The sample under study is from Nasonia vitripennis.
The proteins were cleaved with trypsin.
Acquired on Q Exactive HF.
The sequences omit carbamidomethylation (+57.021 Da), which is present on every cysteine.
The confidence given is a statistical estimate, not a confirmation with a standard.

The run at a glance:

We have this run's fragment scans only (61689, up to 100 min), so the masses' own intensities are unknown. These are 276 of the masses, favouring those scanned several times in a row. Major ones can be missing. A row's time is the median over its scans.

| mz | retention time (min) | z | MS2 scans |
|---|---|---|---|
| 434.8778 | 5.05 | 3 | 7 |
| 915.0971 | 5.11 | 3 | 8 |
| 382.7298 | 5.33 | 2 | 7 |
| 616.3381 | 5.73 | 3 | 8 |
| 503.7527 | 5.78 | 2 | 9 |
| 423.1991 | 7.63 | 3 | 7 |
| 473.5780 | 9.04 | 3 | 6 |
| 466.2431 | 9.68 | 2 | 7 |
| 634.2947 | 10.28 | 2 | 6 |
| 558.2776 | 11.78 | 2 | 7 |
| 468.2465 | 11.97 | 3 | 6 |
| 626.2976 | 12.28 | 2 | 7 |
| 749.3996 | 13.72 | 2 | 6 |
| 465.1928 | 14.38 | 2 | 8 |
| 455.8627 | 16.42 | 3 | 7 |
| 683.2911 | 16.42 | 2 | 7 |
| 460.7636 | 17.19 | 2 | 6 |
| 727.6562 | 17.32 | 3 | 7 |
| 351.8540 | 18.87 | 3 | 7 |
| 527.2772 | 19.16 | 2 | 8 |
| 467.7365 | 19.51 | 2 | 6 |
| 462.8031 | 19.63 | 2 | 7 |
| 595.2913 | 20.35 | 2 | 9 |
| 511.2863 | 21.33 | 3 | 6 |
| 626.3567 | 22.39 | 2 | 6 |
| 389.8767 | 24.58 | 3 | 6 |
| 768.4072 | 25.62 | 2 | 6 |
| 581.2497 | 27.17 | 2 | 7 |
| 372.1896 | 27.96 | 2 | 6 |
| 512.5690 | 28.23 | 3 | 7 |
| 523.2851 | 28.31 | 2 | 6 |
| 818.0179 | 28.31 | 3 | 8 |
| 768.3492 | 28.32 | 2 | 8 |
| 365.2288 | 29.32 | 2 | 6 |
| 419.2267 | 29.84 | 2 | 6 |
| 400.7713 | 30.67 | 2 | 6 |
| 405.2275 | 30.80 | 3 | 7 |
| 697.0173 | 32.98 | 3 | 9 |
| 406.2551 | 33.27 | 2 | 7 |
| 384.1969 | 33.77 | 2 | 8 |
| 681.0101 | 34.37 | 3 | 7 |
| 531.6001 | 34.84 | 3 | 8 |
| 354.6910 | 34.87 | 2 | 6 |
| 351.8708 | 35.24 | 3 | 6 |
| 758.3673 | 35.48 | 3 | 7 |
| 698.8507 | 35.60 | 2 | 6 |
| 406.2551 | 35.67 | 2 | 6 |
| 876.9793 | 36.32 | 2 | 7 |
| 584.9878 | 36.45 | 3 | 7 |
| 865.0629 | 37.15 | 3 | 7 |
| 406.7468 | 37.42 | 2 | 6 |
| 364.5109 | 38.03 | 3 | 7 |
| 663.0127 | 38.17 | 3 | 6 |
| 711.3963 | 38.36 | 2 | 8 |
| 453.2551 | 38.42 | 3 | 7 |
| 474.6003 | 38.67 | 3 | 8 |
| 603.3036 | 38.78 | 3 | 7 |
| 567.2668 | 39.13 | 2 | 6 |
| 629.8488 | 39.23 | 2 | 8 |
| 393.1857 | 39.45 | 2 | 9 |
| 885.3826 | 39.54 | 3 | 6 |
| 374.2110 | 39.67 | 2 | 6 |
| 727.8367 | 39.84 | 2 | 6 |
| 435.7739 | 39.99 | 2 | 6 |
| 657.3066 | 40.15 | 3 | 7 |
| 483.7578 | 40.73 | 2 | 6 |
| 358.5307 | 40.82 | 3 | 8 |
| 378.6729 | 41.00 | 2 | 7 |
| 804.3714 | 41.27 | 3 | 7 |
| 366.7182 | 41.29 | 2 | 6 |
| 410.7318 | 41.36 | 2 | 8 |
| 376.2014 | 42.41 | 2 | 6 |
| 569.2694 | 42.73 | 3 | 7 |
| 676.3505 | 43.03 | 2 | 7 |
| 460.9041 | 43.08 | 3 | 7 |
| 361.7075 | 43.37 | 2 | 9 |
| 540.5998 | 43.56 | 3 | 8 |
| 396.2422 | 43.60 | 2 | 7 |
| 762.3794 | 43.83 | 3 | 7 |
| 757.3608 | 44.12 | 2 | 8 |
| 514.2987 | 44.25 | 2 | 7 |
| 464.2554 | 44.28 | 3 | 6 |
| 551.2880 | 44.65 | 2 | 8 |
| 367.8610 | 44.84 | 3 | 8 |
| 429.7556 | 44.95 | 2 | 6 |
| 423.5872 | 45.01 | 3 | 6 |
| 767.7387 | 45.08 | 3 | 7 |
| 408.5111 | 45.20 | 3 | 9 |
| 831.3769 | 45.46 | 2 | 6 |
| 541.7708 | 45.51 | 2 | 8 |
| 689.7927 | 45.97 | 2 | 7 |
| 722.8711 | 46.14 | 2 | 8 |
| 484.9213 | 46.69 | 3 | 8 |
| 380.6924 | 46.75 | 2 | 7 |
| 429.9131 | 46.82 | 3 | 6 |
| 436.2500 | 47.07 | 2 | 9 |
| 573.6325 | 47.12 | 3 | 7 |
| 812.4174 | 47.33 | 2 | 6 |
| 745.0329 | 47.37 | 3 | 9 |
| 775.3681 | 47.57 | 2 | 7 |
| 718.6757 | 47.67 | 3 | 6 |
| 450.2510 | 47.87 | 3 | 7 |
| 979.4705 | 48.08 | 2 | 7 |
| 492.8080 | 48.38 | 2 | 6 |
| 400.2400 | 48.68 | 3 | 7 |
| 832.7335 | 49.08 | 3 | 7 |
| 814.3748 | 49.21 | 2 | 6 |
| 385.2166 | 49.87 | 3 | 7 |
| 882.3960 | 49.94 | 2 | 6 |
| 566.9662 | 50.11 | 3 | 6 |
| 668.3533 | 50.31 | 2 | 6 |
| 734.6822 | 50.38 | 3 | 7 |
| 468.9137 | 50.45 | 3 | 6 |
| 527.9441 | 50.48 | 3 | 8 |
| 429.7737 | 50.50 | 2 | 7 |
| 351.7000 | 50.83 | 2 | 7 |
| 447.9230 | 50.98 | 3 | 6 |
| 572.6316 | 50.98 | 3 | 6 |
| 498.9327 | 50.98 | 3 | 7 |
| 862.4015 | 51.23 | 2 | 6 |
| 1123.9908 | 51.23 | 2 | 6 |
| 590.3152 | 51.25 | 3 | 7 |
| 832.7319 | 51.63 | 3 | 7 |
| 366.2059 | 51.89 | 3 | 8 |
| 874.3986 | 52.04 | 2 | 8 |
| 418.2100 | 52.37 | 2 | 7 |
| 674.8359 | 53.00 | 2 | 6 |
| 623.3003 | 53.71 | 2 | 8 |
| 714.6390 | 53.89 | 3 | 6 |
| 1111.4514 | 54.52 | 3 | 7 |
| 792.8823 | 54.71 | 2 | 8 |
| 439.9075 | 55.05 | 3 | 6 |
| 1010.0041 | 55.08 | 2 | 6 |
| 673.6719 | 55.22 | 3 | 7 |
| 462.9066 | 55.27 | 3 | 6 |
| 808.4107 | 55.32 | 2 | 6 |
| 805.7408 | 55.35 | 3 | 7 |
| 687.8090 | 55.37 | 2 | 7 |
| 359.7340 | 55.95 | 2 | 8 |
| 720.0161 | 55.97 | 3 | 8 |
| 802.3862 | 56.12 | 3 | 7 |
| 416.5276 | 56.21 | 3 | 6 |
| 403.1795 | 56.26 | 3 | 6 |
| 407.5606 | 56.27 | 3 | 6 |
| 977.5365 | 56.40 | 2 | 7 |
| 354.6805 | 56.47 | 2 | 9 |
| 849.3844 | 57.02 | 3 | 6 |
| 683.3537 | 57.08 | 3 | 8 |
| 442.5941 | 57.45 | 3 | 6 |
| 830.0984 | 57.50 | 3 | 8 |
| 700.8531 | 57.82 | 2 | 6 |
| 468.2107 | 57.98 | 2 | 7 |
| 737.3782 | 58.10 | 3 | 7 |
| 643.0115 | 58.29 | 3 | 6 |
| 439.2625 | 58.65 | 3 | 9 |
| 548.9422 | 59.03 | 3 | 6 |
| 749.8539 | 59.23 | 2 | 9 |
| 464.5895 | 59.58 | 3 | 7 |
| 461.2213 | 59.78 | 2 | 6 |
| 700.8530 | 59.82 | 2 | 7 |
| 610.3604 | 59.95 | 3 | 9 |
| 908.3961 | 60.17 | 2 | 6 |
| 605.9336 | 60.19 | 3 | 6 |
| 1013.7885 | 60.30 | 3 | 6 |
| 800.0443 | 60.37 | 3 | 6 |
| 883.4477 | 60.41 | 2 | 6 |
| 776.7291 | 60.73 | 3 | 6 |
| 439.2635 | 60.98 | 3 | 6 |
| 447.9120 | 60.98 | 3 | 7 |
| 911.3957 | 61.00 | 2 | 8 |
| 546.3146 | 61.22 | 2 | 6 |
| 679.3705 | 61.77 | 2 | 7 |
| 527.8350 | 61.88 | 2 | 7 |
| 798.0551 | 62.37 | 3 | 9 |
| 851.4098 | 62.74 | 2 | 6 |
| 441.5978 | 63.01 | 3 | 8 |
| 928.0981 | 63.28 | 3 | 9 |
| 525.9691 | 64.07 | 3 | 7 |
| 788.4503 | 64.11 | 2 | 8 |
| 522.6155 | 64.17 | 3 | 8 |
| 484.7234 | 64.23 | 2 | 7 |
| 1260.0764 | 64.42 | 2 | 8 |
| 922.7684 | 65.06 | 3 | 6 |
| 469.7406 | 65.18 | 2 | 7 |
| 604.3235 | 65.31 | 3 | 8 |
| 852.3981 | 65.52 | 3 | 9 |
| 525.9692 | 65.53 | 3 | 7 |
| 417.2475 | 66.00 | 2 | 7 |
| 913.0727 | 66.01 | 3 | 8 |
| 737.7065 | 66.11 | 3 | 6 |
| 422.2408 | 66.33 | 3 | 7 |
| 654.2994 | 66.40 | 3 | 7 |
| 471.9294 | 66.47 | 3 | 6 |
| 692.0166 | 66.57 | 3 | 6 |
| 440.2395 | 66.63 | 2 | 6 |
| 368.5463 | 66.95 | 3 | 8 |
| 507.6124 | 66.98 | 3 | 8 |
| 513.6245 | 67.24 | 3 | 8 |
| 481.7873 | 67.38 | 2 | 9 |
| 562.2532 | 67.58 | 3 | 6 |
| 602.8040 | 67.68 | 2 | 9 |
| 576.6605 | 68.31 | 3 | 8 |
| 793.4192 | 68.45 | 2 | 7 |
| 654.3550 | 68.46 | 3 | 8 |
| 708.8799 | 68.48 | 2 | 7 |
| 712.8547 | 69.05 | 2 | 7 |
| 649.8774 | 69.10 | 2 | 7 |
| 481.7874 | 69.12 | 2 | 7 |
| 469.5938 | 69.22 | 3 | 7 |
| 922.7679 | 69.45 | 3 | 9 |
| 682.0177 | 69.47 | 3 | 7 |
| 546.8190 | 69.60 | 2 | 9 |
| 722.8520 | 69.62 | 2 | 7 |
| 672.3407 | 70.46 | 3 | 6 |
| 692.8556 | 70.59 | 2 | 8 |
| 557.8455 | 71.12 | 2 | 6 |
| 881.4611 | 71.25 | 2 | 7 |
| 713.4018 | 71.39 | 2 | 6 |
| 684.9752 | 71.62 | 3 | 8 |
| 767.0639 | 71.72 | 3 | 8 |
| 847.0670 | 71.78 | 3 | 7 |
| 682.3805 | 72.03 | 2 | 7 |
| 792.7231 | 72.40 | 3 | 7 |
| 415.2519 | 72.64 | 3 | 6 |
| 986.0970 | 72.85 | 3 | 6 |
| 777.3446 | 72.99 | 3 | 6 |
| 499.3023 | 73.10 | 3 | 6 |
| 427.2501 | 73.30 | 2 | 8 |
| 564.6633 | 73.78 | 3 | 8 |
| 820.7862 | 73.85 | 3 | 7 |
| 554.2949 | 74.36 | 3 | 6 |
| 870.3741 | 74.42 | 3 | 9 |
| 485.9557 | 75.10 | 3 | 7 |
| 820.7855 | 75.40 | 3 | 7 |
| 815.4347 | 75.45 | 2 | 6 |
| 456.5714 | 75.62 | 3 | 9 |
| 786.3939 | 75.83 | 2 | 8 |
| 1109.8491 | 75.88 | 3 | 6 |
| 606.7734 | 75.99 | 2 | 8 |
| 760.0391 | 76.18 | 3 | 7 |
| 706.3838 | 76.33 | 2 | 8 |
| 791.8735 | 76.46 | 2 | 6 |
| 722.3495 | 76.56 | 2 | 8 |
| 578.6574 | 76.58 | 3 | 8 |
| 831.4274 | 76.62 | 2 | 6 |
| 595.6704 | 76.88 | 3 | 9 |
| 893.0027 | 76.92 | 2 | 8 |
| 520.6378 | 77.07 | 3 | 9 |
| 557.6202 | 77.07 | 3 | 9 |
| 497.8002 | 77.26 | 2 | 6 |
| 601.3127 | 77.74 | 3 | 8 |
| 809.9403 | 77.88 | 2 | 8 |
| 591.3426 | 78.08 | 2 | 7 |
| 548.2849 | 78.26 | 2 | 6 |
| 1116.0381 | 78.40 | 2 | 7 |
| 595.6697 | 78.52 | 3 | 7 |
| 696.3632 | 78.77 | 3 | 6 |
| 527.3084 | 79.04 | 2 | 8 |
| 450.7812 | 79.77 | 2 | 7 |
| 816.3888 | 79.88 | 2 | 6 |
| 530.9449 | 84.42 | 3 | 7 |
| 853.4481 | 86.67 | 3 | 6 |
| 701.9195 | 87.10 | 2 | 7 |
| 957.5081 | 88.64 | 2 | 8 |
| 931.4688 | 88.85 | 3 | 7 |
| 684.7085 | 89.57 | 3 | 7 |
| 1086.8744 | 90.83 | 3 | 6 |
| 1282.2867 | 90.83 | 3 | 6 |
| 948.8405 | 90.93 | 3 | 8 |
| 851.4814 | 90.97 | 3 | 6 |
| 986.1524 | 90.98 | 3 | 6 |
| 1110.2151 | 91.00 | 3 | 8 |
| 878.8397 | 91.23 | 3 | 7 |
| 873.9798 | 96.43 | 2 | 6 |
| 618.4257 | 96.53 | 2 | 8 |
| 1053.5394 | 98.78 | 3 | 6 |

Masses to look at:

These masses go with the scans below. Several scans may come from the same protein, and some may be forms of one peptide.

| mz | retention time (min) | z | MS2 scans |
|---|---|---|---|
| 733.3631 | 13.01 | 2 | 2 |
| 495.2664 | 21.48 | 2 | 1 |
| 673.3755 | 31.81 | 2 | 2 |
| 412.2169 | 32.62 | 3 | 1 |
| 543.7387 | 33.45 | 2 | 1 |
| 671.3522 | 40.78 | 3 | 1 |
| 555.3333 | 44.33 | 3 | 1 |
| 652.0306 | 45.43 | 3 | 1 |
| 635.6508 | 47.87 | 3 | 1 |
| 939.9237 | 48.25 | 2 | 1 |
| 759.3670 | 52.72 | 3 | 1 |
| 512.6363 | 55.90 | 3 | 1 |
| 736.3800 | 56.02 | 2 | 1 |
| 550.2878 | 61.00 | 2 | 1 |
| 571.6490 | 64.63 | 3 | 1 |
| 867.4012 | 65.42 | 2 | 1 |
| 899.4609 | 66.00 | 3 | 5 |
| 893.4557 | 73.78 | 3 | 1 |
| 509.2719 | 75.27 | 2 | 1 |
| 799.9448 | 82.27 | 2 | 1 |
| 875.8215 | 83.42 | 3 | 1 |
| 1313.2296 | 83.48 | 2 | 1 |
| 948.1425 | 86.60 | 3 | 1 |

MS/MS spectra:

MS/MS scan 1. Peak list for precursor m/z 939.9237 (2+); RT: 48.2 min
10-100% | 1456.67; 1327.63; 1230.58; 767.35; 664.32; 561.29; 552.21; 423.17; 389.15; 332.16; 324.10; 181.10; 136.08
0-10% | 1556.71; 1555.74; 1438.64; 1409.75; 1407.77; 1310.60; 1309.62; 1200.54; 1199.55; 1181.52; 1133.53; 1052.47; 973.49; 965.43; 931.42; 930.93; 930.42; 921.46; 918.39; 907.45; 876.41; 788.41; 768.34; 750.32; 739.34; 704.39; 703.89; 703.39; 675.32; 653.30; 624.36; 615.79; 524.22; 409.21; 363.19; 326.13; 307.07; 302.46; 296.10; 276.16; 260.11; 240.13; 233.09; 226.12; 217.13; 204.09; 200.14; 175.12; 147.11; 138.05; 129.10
Peak identities: 147.11 y1+, 276.16 y2+, 363.19 y3+, 561.29 y5+, 675.32 y6+, 788.41 y7+, 973.49 y9+, 1133.53 y10+, 1230.58 y11+, 615.79 y11++, 1327.63 y12+, 664.32 y12++, 1456.67 y13+, 1555.74 y14+, 324.10 b2+, 423.17 b3+, 552.21 b4+, 129.10 y1-H2O+, 1309.62 y12-H2O+, 1310.60 y12-NH3+, 1438.64 y13-H2O+, 296.10 a2+, 524.22 a4+, 931.42 p-NH3++, 260.11 CV internal, 389.15 CVE internal, 136.08 immonium Y
Top candidate: YCVEPPCGQLNPTSEK, very strong, 99%
Protein: beta-N-acetylhexosaminidase (A0A7M7H8I5)

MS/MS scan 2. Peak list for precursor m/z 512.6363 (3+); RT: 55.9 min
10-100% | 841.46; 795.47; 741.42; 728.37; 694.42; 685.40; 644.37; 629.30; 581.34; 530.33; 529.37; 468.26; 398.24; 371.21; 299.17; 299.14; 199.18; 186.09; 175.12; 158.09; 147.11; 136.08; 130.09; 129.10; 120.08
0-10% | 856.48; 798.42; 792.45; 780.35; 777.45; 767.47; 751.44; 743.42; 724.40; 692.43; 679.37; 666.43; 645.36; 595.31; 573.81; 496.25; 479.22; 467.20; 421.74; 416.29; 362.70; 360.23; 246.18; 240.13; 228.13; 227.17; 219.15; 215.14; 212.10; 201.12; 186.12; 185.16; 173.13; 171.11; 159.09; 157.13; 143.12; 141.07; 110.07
Peak identities: 147.11 y1+, 246.18 y2+, 360.23 y3+, 530.33 y5+, 644.37 y6+, 741.42 y7+, 371.21 y7++, 421.74 y8++, 468.26 b4+, 581.34 b5+, 694.42 b6+, 795.47 b7+, 398.24 b7++, 129.10 y1-H2O+, 130.09 y1-NH3+, 724.40 y7-NH3+, 362.70 y7-NH3++, 120.08 b2-NH3++, 777.45 b7-H2O+, 666.43 a6+, 767.47 a7+, 143.12 GL-CO internal, 171.11 GL internal, 199.18 II-CO internal, 212.10 PN internal, 215.14 IT internal, 227.17 II internal, 228.13 LN internal, 496.25 PNGLN internal, 595.31 PNGLNV internal
Top candidate: RVPDIITPNGLNVK, very strong, 99%
Protein: Glycogen [starch] synthase (A0A7M7R231)

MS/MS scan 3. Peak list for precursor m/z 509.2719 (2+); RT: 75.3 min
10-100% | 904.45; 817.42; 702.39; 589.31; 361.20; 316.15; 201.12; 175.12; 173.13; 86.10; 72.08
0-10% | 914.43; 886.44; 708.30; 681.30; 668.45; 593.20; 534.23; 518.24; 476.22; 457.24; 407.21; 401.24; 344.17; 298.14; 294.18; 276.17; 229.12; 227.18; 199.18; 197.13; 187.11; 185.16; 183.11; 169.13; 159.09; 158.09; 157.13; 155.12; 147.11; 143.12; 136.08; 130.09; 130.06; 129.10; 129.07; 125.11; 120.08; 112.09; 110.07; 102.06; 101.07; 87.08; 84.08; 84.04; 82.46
Peak identities: 175.12 y1+, 361.20 y2+, 476.22 y3+, 589.31 y4+, 702.39 y5+, 817.42 y6+, 904.45 y7+, 201.12 b2+, 316.15 b3+, 158.09 y1-NH3+, 344.17 y2-NH3+, 886.44 y7-H2O+, 183.11 b2-H2O+, 298.14 b3-H2O+, 173.13 a2+, 199.18 LL-CO internal, 227.18 LL internal, 229.12 DL internal, 86.10 immonium L/I, 112.09 immonium R-NH3, 159.09 immonium W
Top candidate: LSDLLDWR, very strong, 99%
Protein: Glycogen [starch] synthase (A0A7M7R231)

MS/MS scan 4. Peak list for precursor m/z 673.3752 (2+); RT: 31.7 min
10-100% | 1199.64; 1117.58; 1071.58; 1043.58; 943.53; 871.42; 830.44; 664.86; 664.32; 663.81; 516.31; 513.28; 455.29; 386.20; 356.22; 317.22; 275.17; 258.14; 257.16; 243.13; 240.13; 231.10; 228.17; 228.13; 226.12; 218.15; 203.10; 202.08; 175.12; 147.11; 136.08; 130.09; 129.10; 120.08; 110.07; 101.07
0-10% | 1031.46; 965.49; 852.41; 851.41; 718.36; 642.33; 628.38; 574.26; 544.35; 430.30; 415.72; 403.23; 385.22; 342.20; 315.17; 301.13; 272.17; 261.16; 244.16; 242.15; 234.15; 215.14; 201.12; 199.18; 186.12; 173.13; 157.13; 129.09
Peak identities: 147.11 y1+, 275.17 y2+, 403.23 y3+, 516.31 y4+, 201.12 b2+, 628.38 b6+, 830.44 b8+, 415.72 b8++, 943.53 b9+, 1071.58 b10+, 1199.64 b11+, 129.10 y1-H2O+, 130.09 y1-NH3+, 257.16 y2-H2O+, 258.14 y2-NH3+, 385.22 y3-H2O+, 386.20 y3-NH3+, 173.13 a2+, 1043.58 a10+, 664.86 p-NH3++, 101.07 immonium Q
Top candidate: SLRGTISDIQQK, strong, 95%
Protein: Glycogen [starch] synthase (A0A7M7R231)

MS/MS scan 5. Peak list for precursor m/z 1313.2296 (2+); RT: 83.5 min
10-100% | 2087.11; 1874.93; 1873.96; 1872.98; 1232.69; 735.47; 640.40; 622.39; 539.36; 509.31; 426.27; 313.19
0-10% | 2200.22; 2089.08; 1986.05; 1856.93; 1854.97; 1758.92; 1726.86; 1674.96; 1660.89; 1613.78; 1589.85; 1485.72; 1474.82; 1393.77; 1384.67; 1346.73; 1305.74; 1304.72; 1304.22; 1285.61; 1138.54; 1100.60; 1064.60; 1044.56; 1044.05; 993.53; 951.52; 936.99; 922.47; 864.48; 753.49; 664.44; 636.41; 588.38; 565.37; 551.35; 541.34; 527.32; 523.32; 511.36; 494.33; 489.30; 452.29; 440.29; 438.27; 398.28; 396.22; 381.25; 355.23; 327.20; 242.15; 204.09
Peak identities: 489.30 y4+, 588.38 y5+, 864.48 y7+, 951.52 y8+, 1064.60 y9+, 1232.69 y11+, 1346.73 y12+, 1474.82 y13+, 1589.85 y14+, 1660.89 y15+, 1872.98 y17+, 936.99 y17++, 1986.05 y18+, 993.53 y18++, 2087.11 y19+, 1044.05 y19++, 1100.60 y20++, 242.15 b3+, 313.19 b4+, 426.27 b5+, 539.36 b6+, 640.40 b7+, 753.49 b8+, 1393.77 b14+, 1674.96 b17+, 1854.97 y17-H2O+, 622.39 b7-H2O+, 735.47 b8-H2O+, 398.28 a5+, 511.36 a6+, 1304.22 p-H2O++, 1304.72 p-NH3++, 355.23 VAAL internal, 396.22 NPAL internal
Top candidate: AVAALLTIPDADKNPALSEFVTQIK, very strong, 99%
Protein: TATA-binding protein interacting (TIP20) domain-containing protein (A0A7M7G789)

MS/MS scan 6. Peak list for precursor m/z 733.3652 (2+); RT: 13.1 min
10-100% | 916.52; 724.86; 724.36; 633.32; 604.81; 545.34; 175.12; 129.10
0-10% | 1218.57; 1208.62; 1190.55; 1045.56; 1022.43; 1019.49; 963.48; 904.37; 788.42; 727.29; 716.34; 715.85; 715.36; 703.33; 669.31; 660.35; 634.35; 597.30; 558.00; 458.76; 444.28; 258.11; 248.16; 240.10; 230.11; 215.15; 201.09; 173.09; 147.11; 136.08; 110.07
Peak identities: 175.12 y1+, 545.34 y4+, 788.42 y6+, 916.52 y7+, 458.76 y7++, 1045.56 y8+, 1208.62 y9+, 604.81 y9++, 258.11 b2+, 240.10 b2-H2O+, 904.37 b7-NH3+, 230.11 a2+, 724.36 p-H2O++, 724.86 p-NH3++, 136.08 immonium Y
Top candidate: QEYEKQDELKR, very strong, 99%
Protein: TATA-binding protein interacting (TIP20) domain-containing protein (A0A7M7G789)

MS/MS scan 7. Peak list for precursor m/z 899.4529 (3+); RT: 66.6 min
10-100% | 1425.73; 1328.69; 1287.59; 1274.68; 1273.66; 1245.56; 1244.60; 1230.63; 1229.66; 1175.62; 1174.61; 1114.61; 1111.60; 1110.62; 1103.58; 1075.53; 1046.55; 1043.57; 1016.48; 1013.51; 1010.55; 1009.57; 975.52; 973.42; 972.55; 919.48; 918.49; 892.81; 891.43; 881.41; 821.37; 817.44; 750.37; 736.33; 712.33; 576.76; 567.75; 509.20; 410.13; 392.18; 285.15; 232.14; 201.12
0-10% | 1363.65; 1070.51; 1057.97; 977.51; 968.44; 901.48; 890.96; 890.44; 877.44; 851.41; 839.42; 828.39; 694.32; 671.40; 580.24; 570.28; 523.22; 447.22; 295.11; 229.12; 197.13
Peak identities: 1009.57 y9+, 1110.62 y10+, 1425.73 y13+, 821.37 b8+, 968.44 b9+, 736.33 b14++, 1046.55 y19-H2O++, 576.76 b11-H2O++
Top candidate: AAAHM(+15.99)SHVFTTVSDITGLEAEHLLK at M+2, moderate, 70%
Protein: Glycogen [starch] synthase (A0A7M7R231), if the peptide is right

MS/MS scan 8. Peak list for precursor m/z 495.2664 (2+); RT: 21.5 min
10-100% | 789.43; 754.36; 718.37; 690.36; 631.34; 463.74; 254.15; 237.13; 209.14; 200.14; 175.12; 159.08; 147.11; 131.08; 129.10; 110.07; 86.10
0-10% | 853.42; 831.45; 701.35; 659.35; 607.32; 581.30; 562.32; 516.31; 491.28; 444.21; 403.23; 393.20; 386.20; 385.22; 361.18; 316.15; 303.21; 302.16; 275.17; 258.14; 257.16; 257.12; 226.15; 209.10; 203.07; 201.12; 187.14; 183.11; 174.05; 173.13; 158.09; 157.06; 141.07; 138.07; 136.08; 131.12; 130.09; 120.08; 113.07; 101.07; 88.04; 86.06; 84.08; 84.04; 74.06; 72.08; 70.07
Compared with scan 4, this peptide measures about 356.22 Da lighter. The peaks in common include that scan's y1+, y2+, y3+ and y4+.
Peak identities: 147.11 y1+, 275.17 y2+, 403.23 y3+, 516.31 y4+, 631.34 y5+, 718.37 y6+, 831.45 y7+, 159.08 b2+, 129.10 y1-H2O+, 130.09 y1-NH3+, 257.16 y2-H2O+, 258.14 y2-NH3+, 385.22 y3-H2O+, 386.20 y3-NH3+, 701.35 y6-NH3+, 141.07 b2-H2O+, 254.15 b3-H2O+, 131.08 a2+, 173.13 IS-CO internal, 183.11 IS-H2O internal, 201.12 IS internal, 203.07 SD internal, 257.12 QQ internal, 316.15 ISD internal, 74.06 immonium T, 84.04 immonium Q-NH3, 84.08 immonium K-NH3, 86.10 immonium L/I, 88.04 immonium D, 101.07 immonium Q
Top candidate: GTISDIQQK, very strong, 99%
Protein: Glycogen [starch] synthase (A0A7M7R231)
Looks chimeric with: HVM(+15.99)FVGER/2 at m/z 495.75, with 175.12 y1+, 237.13 b2+, 361.18 y3+, 607.32 y5+, 754.36 y6+, 853.42 y7+

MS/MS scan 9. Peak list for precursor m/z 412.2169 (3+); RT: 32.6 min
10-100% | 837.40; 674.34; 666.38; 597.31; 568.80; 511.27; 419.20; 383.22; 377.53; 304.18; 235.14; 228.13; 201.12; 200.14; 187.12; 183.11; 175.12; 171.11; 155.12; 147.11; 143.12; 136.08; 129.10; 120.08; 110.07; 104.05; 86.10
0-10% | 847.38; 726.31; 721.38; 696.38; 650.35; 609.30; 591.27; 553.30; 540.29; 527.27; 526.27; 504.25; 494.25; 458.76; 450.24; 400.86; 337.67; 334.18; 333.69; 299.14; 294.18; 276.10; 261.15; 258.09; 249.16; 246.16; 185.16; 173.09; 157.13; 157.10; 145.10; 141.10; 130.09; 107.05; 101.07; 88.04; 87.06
Peak identities: 175.12 y1+, 246.16 y2+, 383.22 y3+, 511.27 y4+, 674.34 y5+, 337.67 y5++, 837.40 y6+, 419.20 y6++, 504.25 y8++, 228.13 b2+, 494.25 y4-NH3+, 87.06 a1+, 200.14 a2+, 143.12 LG-CO internal, 171.11 LG internal, 334.18 GIY internal, 86.10 immonium L/I, 101.07 immonium Q, 110.07 immonium H, 136.08 immonium Y
Top candidate: NLGIYYQHAR, very strong, 99%
Protein: Glycogen [starch] synthase (A0A7M7R231)

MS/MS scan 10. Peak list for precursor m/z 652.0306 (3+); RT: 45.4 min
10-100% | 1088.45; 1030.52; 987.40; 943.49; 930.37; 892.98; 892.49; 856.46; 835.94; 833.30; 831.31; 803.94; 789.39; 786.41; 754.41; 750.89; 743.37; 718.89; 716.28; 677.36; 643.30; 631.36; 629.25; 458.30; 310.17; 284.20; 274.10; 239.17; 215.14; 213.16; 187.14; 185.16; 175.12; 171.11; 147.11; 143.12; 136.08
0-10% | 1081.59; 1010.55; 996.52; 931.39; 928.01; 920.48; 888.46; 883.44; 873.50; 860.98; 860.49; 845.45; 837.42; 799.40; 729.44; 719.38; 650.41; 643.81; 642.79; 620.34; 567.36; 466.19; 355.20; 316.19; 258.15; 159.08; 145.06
Peak identities: 175.12 y1+, 631.36 y5+, 316.19 y5++, 1010.55 y8+, 620.34 y11++, 677.36 y12++, 750.89 y13++, 786.41 y14++, 835.94 y15++, 892.49 y16++, 928.01 y17++, 171.11 b2+, 284.20 b3+, 873.50 b9+, 1081.59 b11+, 718.89 y13-CH4SO++, 754.41 y14-CH4SO++, 803.94 y15-CH4SO++, 860.49 y16-CH4SO++, 856.46 b9-NH3+, 143.12 a2+, 892.98 y16++ M+1
Top candidate: VALVAFNSAAHNKPM(+15.99)LVR, very strong, 99%
Protein: TATA-binding protein interacting (TIP20) domain-containing protein (A0A7M7G789)

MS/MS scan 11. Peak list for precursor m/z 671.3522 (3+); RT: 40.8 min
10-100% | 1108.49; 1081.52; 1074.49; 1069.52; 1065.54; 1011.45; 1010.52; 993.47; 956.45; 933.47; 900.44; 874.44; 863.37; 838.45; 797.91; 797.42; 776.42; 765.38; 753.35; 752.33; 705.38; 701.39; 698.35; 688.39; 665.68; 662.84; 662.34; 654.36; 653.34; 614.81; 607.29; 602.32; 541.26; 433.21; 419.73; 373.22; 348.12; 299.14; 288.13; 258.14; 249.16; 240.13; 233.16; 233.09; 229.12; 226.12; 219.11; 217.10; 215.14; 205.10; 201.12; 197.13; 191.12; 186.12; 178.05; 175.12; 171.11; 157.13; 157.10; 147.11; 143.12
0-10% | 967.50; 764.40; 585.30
Peak identities: 147.11 y1+, 688.39 y6+, 797.42 y13++, 1074.49 b9+, 698.35 b12++, 933.47 b16++, 258.14 y2-H2O+, 217.10 b2-H2O+, 288.13 b3-H2O+, 585.30 b10-H2O++, 665.68 p-NH3+++
Top candidate: FSALHEFQNLHAVNKEK, strong, 90%
Protein: Glycogen [starch] synthase (A0A7M7R231)

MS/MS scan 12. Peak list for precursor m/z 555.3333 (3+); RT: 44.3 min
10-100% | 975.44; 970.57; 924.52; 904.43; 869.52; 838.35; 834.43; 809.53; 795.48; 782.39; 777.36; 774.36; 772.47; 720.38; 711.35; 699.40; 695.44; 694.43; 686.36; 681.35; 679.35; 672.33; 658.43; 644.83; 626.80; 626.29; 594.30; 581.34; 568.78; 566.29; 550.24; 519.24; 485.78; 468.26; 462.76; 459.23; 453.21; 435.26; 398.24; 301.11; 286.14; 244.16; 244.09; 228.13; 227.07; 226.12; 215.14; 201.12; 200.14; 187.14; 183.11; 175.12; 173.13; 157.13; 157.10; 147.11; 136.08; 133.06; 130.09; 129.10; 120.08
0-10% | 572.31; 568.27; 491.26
Relative to scan 2, the neutral mass is about 128.09 Da heavier. The peaks in common include scan 2's b4+, b5+, b6+, b7+, b7++ and y1+. Shifted by that mass, divided by the ion's charge: scan 2's y5+ to 658.43 (y6+ here), y6+ to 772.47 (y7+ here), y7+ to 869.52 (y8+ here), y7++ to 435.26 (y8++ here), y8++ to 485.78 (y9++ here).
Peak identities: 147.11 y1+, 658.43 y6+, 772.47 y7+, 869.52 y8+, 435.26 y8++, 970.57 y9+, 485.78 y9++, 468.26 b4+, 581.34 b5+, 694.43 b6+, 795.48 b7+, 398.24 b7++, 129.10 y1-H2O+, 130.09 y1-NH3+, 120.08 b2-NH3++, 226.12 b4-NH3++
Top candidate: RVPDIITPNGLNVKK, very strong, 99%
Protein: Glycogen [starch] synthase (A0A7M7R231)

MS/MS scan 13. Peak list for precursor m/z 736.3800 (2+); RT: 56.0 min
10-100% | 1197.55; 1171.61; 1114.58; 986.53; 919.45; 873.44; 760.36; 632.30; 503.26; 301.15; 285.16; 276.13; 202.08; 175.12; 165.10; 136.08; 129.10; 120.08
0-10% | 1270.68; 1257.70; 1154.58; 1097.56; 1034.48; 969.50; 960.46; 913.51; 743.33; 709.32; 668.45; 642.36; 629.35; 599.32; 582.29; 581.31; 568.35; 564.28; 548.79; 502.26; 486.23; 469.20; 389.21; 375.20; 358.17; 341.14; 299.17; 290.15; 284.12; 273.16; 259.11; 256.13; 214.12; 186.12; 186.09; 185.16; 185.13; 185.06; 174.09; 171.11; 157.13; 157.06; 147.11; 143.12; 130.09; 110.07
Peak identities: 175.12 y1+, 290.15 y2+, 389.21 y3+, 503.26 y4+, 632.30 y5+, 760.36 y6+, 873.44 y7+, 986.53 y8+, 1114.58 y9+, 1171.61 y10+, 1270.68 y11+, 202.08 b2+, 301.15 b3+, 358.17 b4+, 486.23 b5+, 599.32 b6+, 969.50 b9+, 743.33 y6-NH3+, 1097.56 y9-NH3+, 548.79 y9-H2O++, 1154.58 y10-NH3+, 185.06 b2-NH3+, 284.12 b3-NH3+, 341.14 b4-NH3+, 469.20 b5-NH3+, 581.31 b6-H2O+, 582.29 b6-NH3+, 174.09 a2+, 273.16 a3+, 186.09 GQ internal, 186.12 NV-CO internal, 214.12 NV internal, 285.16 VGQ internal, 299.17 GQL internal
Top candidate: SNVGQLLQENVDR, very strong, 99%
Protein: beta-N-acetylhexosaminidase (A0A7M7H8I5)

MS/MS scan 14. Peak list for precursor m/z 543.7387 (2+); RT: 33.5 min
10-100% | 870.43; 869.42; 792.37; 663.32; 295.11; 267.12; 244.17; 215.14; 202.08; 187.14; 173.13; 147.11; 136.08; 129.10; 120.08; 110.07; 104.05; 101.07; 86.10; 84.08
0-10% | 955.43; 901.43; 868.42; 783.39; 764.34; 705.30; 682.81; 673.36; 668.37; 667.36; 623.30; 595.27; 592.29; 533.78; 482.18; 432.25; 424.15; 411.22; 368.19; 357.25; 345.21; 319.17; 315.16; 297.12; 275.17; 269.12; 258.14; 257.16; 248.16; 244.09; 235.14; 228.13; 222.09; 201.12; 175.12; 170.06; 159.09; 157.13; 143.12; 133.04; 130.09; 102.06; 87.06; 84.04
Peak identities: 175.12 y1+, 319.17 y3+, 432.25 y4+, 592.29 y5+, 663.32 y6+, 792.37 y7+, 955.43 y8+, 295.11 b2+, 424.15 b3+, 267.12 a2+, 84.04 immonium E-H2O, 86.10 immonium L/I, 102.06 immonium E, 104.05 immonium M, 133.04 immonium C(cam), 136.08 immonium Y
Top candidate: MYEACLSGR, very strong, 99%
Protein: Glycogen [starch] synthase (A0A7M7R231)

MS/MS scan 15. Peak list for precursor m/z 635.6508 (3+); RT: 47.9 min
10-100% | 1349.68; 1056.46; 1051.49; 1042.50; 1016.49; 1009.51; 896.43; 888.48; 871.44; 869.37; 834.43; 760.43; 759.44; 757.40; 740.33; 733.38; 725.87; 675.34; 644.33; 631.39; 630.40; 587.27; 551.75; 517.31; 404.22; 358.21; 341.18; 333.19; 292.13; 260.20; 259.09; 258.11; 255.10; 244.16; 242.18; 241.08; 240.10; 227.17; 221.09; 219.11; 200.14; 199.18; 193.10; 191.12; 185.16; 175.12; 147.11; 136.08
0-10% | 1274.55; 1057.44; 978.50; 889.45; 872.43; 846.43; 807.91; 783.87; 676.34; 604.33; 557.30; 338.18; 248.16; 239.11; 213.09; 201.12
Peak identities: 147.11 y1+, 260.20 y2+, 733.38 y6+, 1349.68 y11+, 675.34 y11++, 725.87 y12++, 871.44 y15++, 221.09 b2+, 292.13 b3+, 896.43 b8+, 1009.51 b9+, 242.18 y2-H2O+, 193.10 a2+, 341.18 PDK internal, 136.08 immonium Y
Top candidate: YGAYTPDKIYTEQDIK, strong, 90%
Protein: beta-N-acetylhexosaminidase (A0A7M7H8I5)

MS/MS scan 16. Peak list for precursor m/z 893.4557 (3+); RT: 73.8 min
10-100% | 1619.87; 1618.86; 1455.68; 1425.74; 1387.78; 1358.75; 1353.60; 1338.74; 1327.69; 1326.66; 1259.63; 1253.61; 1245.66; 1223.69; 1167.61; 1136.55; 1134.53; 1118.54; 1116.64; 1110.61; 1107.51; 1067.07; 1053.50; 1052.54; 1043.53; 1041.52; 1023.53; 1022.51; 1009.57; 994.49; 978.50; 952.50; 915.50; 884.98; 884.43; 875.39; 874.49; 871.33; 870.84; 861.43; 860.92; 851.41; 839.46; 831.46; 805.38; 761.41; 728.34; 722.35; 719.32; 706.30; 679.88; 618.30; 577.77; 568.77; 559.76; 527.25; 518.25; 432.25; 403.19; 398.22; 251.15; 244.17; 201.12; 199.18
Peak identities: 839.46 y7+, 1009.57 y9+, 1110.61 y10+, 1223.69 y11+, 1338.74 y12+, 1425.74 y13+, 706.30 b7+, 805.38 b8+, 403.19 b8++, 1053.50 b10+, 527.25 b10++, 577.77 b11++, 1253.61 b12+, 1455.68 b14+, 728.34 b14++, 1259.63 y23-H2O++, 518.25 b10-H2O++, 1136.55 b11-H2O+, 568.77 b11-H2O++, 618.30 b12-H2O++, 719.32 b14-H2O++, 201.12 TV internal, 251.15 HL internal
Top candidate: AAAHMSHVFTTVSDITGLEAEHLLK, strong, 90%
Protein: Glycogen [starch] synthase (A0A7M7R231)

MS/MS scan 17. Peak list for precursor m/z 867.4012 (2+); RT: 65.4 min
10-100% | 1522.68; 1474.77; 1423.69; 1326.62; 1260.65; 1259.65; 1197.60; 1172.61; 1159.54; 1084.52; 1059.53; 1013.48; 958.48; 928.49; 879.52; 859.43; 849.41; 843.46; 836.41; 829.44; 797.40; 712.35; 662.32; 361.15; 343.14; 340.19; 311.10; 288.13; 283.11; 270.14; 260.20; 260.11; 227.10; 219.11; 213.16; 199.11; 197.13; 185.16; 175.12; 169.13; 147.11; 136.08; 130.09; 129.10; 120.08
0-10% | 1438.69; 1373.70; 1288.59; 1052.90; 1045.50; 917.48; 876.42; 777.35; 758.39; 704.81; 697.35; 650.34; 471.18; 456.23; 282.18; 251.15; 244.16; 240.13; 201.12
Peak identities: 147.11 y1+, 650.34 y6+, 797.40 y7+, 1013.48 y9+, 1084.52 y10+, 1197.60 y11+, 1326.62 y12+, 1423.69 y13+, 712.35 y13++, 311.10 b2+, 129.10 y1-H2O+, 130.09 y1-NH3+, 283.11 a2+, 340.19 PEL internal, 120.08 immonium F, 136.08 immonium Y
Top candidate: M(+15.99)YPELASEFTESSVK, very strong, 99%
Protein: Glycogen [starch] synthase (A0A7M7R231)
Looks chimeric with: VCTLSITDPGNSDIIK/2 at m/z 866.94, with 260.11 b2+, 260.20 y2+, 361.15 b3+, 843.46 y8+, 958.48 y9+, 1059.53 y10+, 1172.61 y11+, 1259.65 y12+

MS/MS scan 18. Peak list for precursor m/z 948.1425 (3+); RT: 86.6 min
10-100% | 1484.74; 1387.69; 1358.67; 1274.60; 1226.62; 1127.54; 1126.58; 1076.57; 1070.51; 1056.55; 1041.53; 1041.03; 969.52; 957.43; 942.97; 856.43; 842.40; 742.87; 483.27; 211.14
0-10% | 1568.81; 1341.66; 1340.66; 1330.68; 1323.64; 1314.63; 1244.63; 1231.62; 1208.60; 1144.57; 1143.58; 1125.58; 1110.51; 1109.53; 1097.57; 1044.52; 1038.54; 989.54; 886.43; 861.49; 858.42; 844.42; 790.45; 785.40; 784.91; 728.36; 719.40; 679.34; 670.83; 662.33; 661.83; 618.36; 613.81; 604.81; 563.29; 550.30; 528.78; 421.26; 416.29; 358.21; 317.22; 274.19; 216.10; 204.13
Peak identities: 274.19 y2+, 421.26 y3+, 550.30 y4+, 679.34 y5+, 842.40 y6+, 957.43 y7+, 1070.51 y8+, 1127.54 y9+, 1274.60 y10+, 1387.69 y11+, 1484.74 y12+, 742.87 y12++, 483.27 b4+, 856.43 b7+, 969.52 b8+, 1056.55 b9+, 528.78 b9++, 1143.58 b10+, 1244.63 b11+, 1358.67 b12+, 728.36 b13++, 1568.81 b14+, 784.91 b14++, 1109.53 y9-H2O+, 1110.51 y9-NH3+, 1038.54 b9-H2O+, 563.29 b10-H2O++, 1226.62 b11-H2O+, 613.81 b11-H2O++, 1340.66 b12-H2O+, 1341.66 b12-NH3+, 670.83 b12-H2O++, 1330.68 a12+, 211.14 PL internal, 216.10 TN internal, 358.21 PLF internal, 785.40 b14++ M+1
Top candidate: VVFHPEFLSSTNPLFGLDYEEFVR, very strong, 99%
Protein: Glycogen [starch] synthase (A0A7M7R231)

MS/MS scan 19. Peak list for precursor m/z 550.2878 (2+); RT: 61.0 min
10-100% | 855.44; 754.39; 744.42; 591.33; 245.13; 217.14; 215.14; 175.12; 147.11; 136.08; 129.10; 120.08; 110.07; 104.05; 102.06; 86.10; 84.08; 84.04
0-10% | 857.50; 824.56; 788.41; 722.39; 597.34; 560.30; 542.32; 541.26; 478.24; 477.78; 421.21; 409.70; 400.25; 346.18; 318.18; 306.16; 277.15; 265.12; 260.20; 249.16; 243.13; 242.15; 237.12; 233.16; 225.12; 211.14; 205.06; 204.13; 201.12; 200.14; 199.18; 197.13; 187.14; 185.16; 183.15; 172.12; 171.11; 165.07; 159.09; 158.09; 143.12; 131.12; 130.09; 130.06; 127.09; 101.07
Peak identities: 175.12 y1+, 478.24 y4+, 591.33 y5+, 754.39 y6+, 855.44 y7+, 245.13 b2+, 346.18 b3+, 158.09 y1-NH3+, 217.14 a2+, 86.10 immonium L/I, 104.05 immonium M, 136.08 immonium Y
Top candidate: MLTYLMTAR, very strong, 99%
Protein: TATA-binding protein interacting (TIP20) domain-containing protein (A0A7M7G789)

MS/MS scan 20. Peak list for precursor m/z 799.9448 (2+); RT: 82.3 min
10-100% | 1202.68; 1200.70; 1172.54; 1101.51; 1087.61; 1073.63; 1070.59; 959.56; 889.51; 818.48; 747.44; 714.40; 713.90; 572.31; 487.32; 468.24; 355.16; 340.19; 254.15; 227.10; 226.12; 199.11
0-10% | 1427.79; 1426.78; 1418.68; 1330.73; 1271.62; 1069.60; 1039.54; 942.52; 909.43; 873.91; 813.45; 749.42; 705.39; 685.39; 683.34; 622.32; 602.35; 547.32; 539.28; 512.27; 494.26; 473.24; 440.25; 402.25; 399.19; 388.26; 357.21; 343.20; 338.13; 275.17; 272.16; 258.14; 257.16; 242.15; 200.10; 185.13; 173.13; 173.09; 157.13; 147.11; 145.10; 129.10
Peak identities: 147.11 y1+, 275.17 y2+, 388.26 y3+, 487.32 y4+, 602.35 y5+, 749.42 y6+, 959.56 y8+, 1087.61 y9+, 1200.70 y10+, 1426.78 y12+, 713.90 y12++, 173.09 b2+, 399.19 b4+, 512.27 b5+, 129.10 y1-H2O+, 257.16 y2-H2O+, 258.14 y2-NH3+, 1069.60 y9-H2O+, 1070.59 y9-NH3+, 705.39 y12-NH3++, 494.26 b5-H2O+, 622.32 b6-H2O+, 145.10 a2+, 242.15 a3+, 340.19 PEL internal, 468.24 PELQ internal, 473.24 PLFD internal, 572.31 PLFDV internal, 685.39 PLFDVI internal, 714.40 y12++ M+1
Top candidate: ATPELQPLFDVIQK, very strong, 99%
Protein: TATA-binding protein interacting (TIP20) domain-containing protein (A0A7M7G789)
Looks chimeric with: ATPQEIAAATVTALSR/2 at m/z 800.44, with 547.32 y5+, 747.44 y7+, 818.48 y8+, 889.51 y9+, 1073.63 y11+, 1202.68 y12+, 1330.73 y13+, 1427.79 y14+

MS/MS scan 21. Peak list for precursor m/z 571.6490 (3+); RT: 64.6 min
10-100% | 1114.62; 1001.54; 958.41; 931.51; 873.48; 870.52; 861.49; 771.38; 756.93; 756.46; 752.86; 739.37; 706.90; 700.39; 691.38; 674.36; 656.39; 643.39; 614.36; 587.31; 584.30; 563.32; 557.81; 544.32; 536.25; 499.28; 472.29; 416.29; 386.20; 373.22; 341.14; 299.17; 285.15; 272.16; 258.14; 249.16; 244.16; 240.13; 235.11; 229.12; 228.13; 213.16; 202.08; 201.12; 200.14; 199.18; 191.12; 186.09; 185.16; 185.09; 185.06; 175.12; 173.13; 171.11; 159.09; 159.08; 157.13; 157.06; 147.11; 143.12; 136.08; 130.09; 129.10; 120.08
Relative to scan 13, this peptide measures about 241.18 Da heavier. Shared peaks include that scan's b2+. Moved by the same mass: that scan's y1+ to 416.29 (y3+ here), y5+ to 873.48 (y7+ here), y6+ to 1001.54 (y8+ here), y7+ to 1114.62 (y9+ here).
Peak identities: 147.11 y1+, 416.29 y3+, 873.48 y7+, 1001.54 y8+, 1114.62 y9+, 557.81 y9++, 614.36 y10++, 706.90 y12++, 202.08 b2+, 129.10 y1-H2O+, 130.09 y1-NH3+, 200.14 y3-NH3++, 185.06 b2-NH3+, 341.14 b4-NH3+
Top candidate: SNVGQLLQENVDRLK, very strong, 99%
Protein: beta-N-acetylhexosaminidase (A0A7M7H8I5)
Looks chimeric with: TGINIVANALR/2 at m/z 571.34, with 159.08 b2+, 175.12 y1+, 272.16 b3+, 386.20 b4+, 499.28 b5+, 544.32 y5+, 643.39 y6+, 870.52 y8+

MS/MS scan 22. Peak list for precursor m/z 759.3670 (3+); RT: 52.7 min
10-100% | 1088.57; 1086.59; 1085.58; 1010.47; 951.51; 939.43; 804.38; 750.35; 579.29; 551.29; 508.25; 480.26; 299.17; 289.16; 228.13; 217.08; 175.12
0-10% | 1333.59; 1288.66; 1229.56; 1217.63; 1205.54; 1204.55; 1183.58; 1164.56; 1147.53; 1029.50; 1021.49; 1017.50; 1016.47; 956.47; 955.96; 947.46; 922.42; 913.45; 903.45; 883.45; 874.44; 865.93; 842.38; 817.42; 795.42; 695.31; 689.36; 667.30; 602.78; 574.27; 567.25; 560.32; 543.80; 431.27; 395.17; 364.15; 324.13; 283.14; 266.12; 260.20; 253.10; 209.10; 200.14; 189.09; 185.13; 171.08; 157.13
Peak identities: 175.12 y1+, 431.27 y4+, 560.32 y5+, 689.36 y6+, 804.38 y7+, 903.45 y8+, 1017.50 y9+, 1164.56 y10+, 817.42 y14++, 874.44 y15++, 955.96 y16++, 1029.50 y17++, 217.08 b2+, 364.15 b3+, 922.42 b15++, 1147.53 y10-NH3+, 574.27 y10-NH3++, 865.93 y15-NH3++, 947.46 y16-NH3++, 189.09 a2+, 956.47 y16++ M+1
Top candidate: TDFYNNLNKFNVDEEAGKR at M+2, very strong, 99%
Protein: Glycogen [starch] synthase (A0A7M7R231)

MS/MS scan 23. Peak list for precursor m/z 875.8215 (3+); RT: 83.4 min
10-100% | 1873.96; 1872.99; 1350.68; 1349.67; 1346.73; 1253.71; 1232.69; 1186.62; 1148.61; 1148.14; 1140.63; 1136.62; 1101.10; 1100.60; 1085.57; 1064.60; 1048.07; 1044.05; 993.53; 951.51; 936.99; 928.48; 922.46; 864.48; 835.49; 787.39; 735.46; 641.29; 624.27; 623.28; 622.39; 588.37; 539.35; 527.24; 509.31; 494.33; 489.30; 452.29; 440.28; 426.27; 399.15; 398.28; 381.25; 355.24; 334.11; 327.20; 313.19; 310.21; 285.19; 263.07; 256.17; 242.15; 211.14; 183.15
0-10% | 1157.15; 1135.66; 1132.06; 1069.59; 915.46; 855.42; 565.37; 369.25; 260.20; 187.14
Same neutral mass as scan 5, at another charge and at about the same time. The peaks in common include that scan's y8+, y9+, y11+, y12+, y17++, y18++, y19++ and y20++.
Peak identities: 260.20 y2+, 489.30 y4+, 588.37 y5+, 864.48 y7+, 951.51 y8+, 1064.60 y9+, 1232.69 y11+, 1346.73 y12+, 936.99 y17++, 993.53 y18++, 1044.05 y19++, 1100.60 y20++, 242.15 b3+, 313.19 b4+, 426.27 b5+, 539.35 b6+, 928.48 y17-NH3++, 1148.14 y21-H2O++, 1148.61 y21-NH3++, 622.39 b7-H2O+, 285.19 a4+, 398.28 a5+, 183.15 IP-CO internal, 211.14 IP internal, 256.17 AAL internal, 355.24 VAAL internal, 369.25 AALL internal, 399.15 PDAD internal, 527.24 PDADK internal, 641.29 PDADKN internal, 1101.10 y20++ M+1
Top candidate: AVAALLTIPDADKNPALSEFVTQIK, very strong, 99%
Protein: TATA-binding protein interacting (TIP20) domain-containing protein (A0A7M7G789)
Looks chimeric with: M(+15.99)DATVNELEDIKIASFPTITLYK/3 at m/z 876.79, with 263.07 b2+, 334.11 b3+, 835.49 y7+, 1069.59 y9+, 1140.63 y10+, 1253.71 y11+

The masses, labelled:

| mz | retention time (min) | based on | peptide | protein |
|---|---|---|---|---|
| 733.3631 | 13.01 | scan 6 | QEYEKQDELKR | TATA-binding protein interacting (TIP20) domain-containing protein (A0A7M7G789) |
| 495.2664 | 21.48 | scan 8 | GTISDIQQK | Glycogen [starch] synthase (A0A7M7R231) |
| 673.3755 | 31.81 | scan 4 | SLRGTISDIQQK | Glycogen [starch] synthase (A0A7M7R231) |
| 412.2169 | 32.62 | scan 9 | NLGIYYQHAR | Glycogen [starch] synthase (A0A7M7R231) |
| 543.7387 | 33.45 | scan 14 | MYEACLSGR | Glycogen [starch] synthase (A0A7M7R231) |
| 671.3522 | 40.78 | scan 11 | FSALHEFQNLHAVNKEK | Glycogen [starch] synthase (A0A7M7R231) |
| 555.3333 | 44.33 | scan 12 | RVPDIITPNGLNVKK | Glycogen [starch] synthase (A0A7M7R231) |
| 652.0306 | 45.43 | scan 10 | VALVAFNSAAHNKPM(+15.99)LVR | TATA-binding protein interacting (TIP20) domain-containing protein (A0A7M7G789) |
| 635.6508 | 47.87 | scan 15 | YGAYTPDKIYTEQDIK | beta-N-acetylhexosaminidase (A0A7M7H8I5) |
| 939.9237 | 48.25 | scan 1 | YCVEPPCGQLNPTSEK | beta-N-acetylhexosaminidase (A0A7M7H8I5) |
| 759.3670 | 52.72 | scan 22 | TDFYNNLNKFNVDEEAGKR at M+2 | Glycogen [starch] synthase (A0A7M7R231) |
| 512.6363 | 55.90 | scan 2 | RVPDIITPNGLNVK | Glycogen [starch] synthase (A0A7M7R231) |
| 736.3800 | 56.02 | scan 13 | SNVGQLLQENVDR | beta-N-acetylhexosaminidase (A0A7M7H8I5) |
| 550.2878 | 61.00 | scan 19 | MLTYLMTAR | TATA-binding protein interacting (TIP20) domain-containing protein (A0A7M7G789) |
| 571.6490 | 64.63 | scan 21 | SNVGQLLQENVDRLK | beta-N-acetylhexosaminidase (A0A7M7H8I5) |
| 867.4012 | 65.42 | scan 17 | M(+15.99)YPELASEFTESSVK | Glycogen [starch] synthase (A0A7M7R231) |
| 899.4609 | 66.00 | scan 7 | AAAHM(+15.99)SHVFTTVSDITGLEAEHLLK at M+2 (uncertain) | Glycogen [starch] synthase (A0A7M7R231), if the peptide is right |
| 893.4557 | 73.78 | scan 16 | AAAHMSHVFTTVSDITGLEAEHLLK | Glycogen [starch] synthase (A0A7M7R231) |
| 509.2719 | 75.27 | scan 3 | LSDLLDWR | Glycogen [starch] synthase (A0A7M7R231) |
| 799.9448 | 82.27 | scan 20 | ATPELQPLFDVIQK | TATA-binding protein interacting (TIP20) domain-containing protein (A0A7M7G789) |
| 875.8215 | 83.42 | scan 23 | AVAALLTIPDADKNPALSEFVTQIK | TATA-binding protein interacting (TIP20) domain-containing protein (A0A7M7G789) |
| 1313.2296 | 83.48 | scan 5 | AVAALLTIPDADKNPALSEFVTQIK | TATA-binding protein interacting (TIP20) domain-containing protein (A0A7M7G789) |
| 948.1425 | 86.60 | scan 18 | VVFHPEFLSSTNPLFGLDYEEFVR | Glycogen [starch] synthase (A0A7M7R231) |

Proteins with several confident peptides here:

- Scans 1, 13, 15 and 21: 4 peptides of beta-N-acetylhexosaminidase (A0A7M7H8I5). These scans cover residues 117-131, 287-302 and 348-363 of its 622 residues.
- Scans 2, 3, 4, 8, 9, 11, 12, 14, 16, 17, 18 and 22: 12 peptides of Glycogen [starch] synthase (A0A7M7R231). These scans cover residues 229-247, 258-314, 399-410, 415-423, 486-509, 603-620 and 627-641 of its 691 residues. Scan 7 may belong here too.
- Scans 5, 6, 10, 19, 20 and 23: 5 peptides of TATA-binding protein interacting (TIP20) domain-containing protein (A0A7M7G789). These scans cover residues 1028-1045, 1124-1132, 1167-1177 and 1182-1220 of its 1236 residues.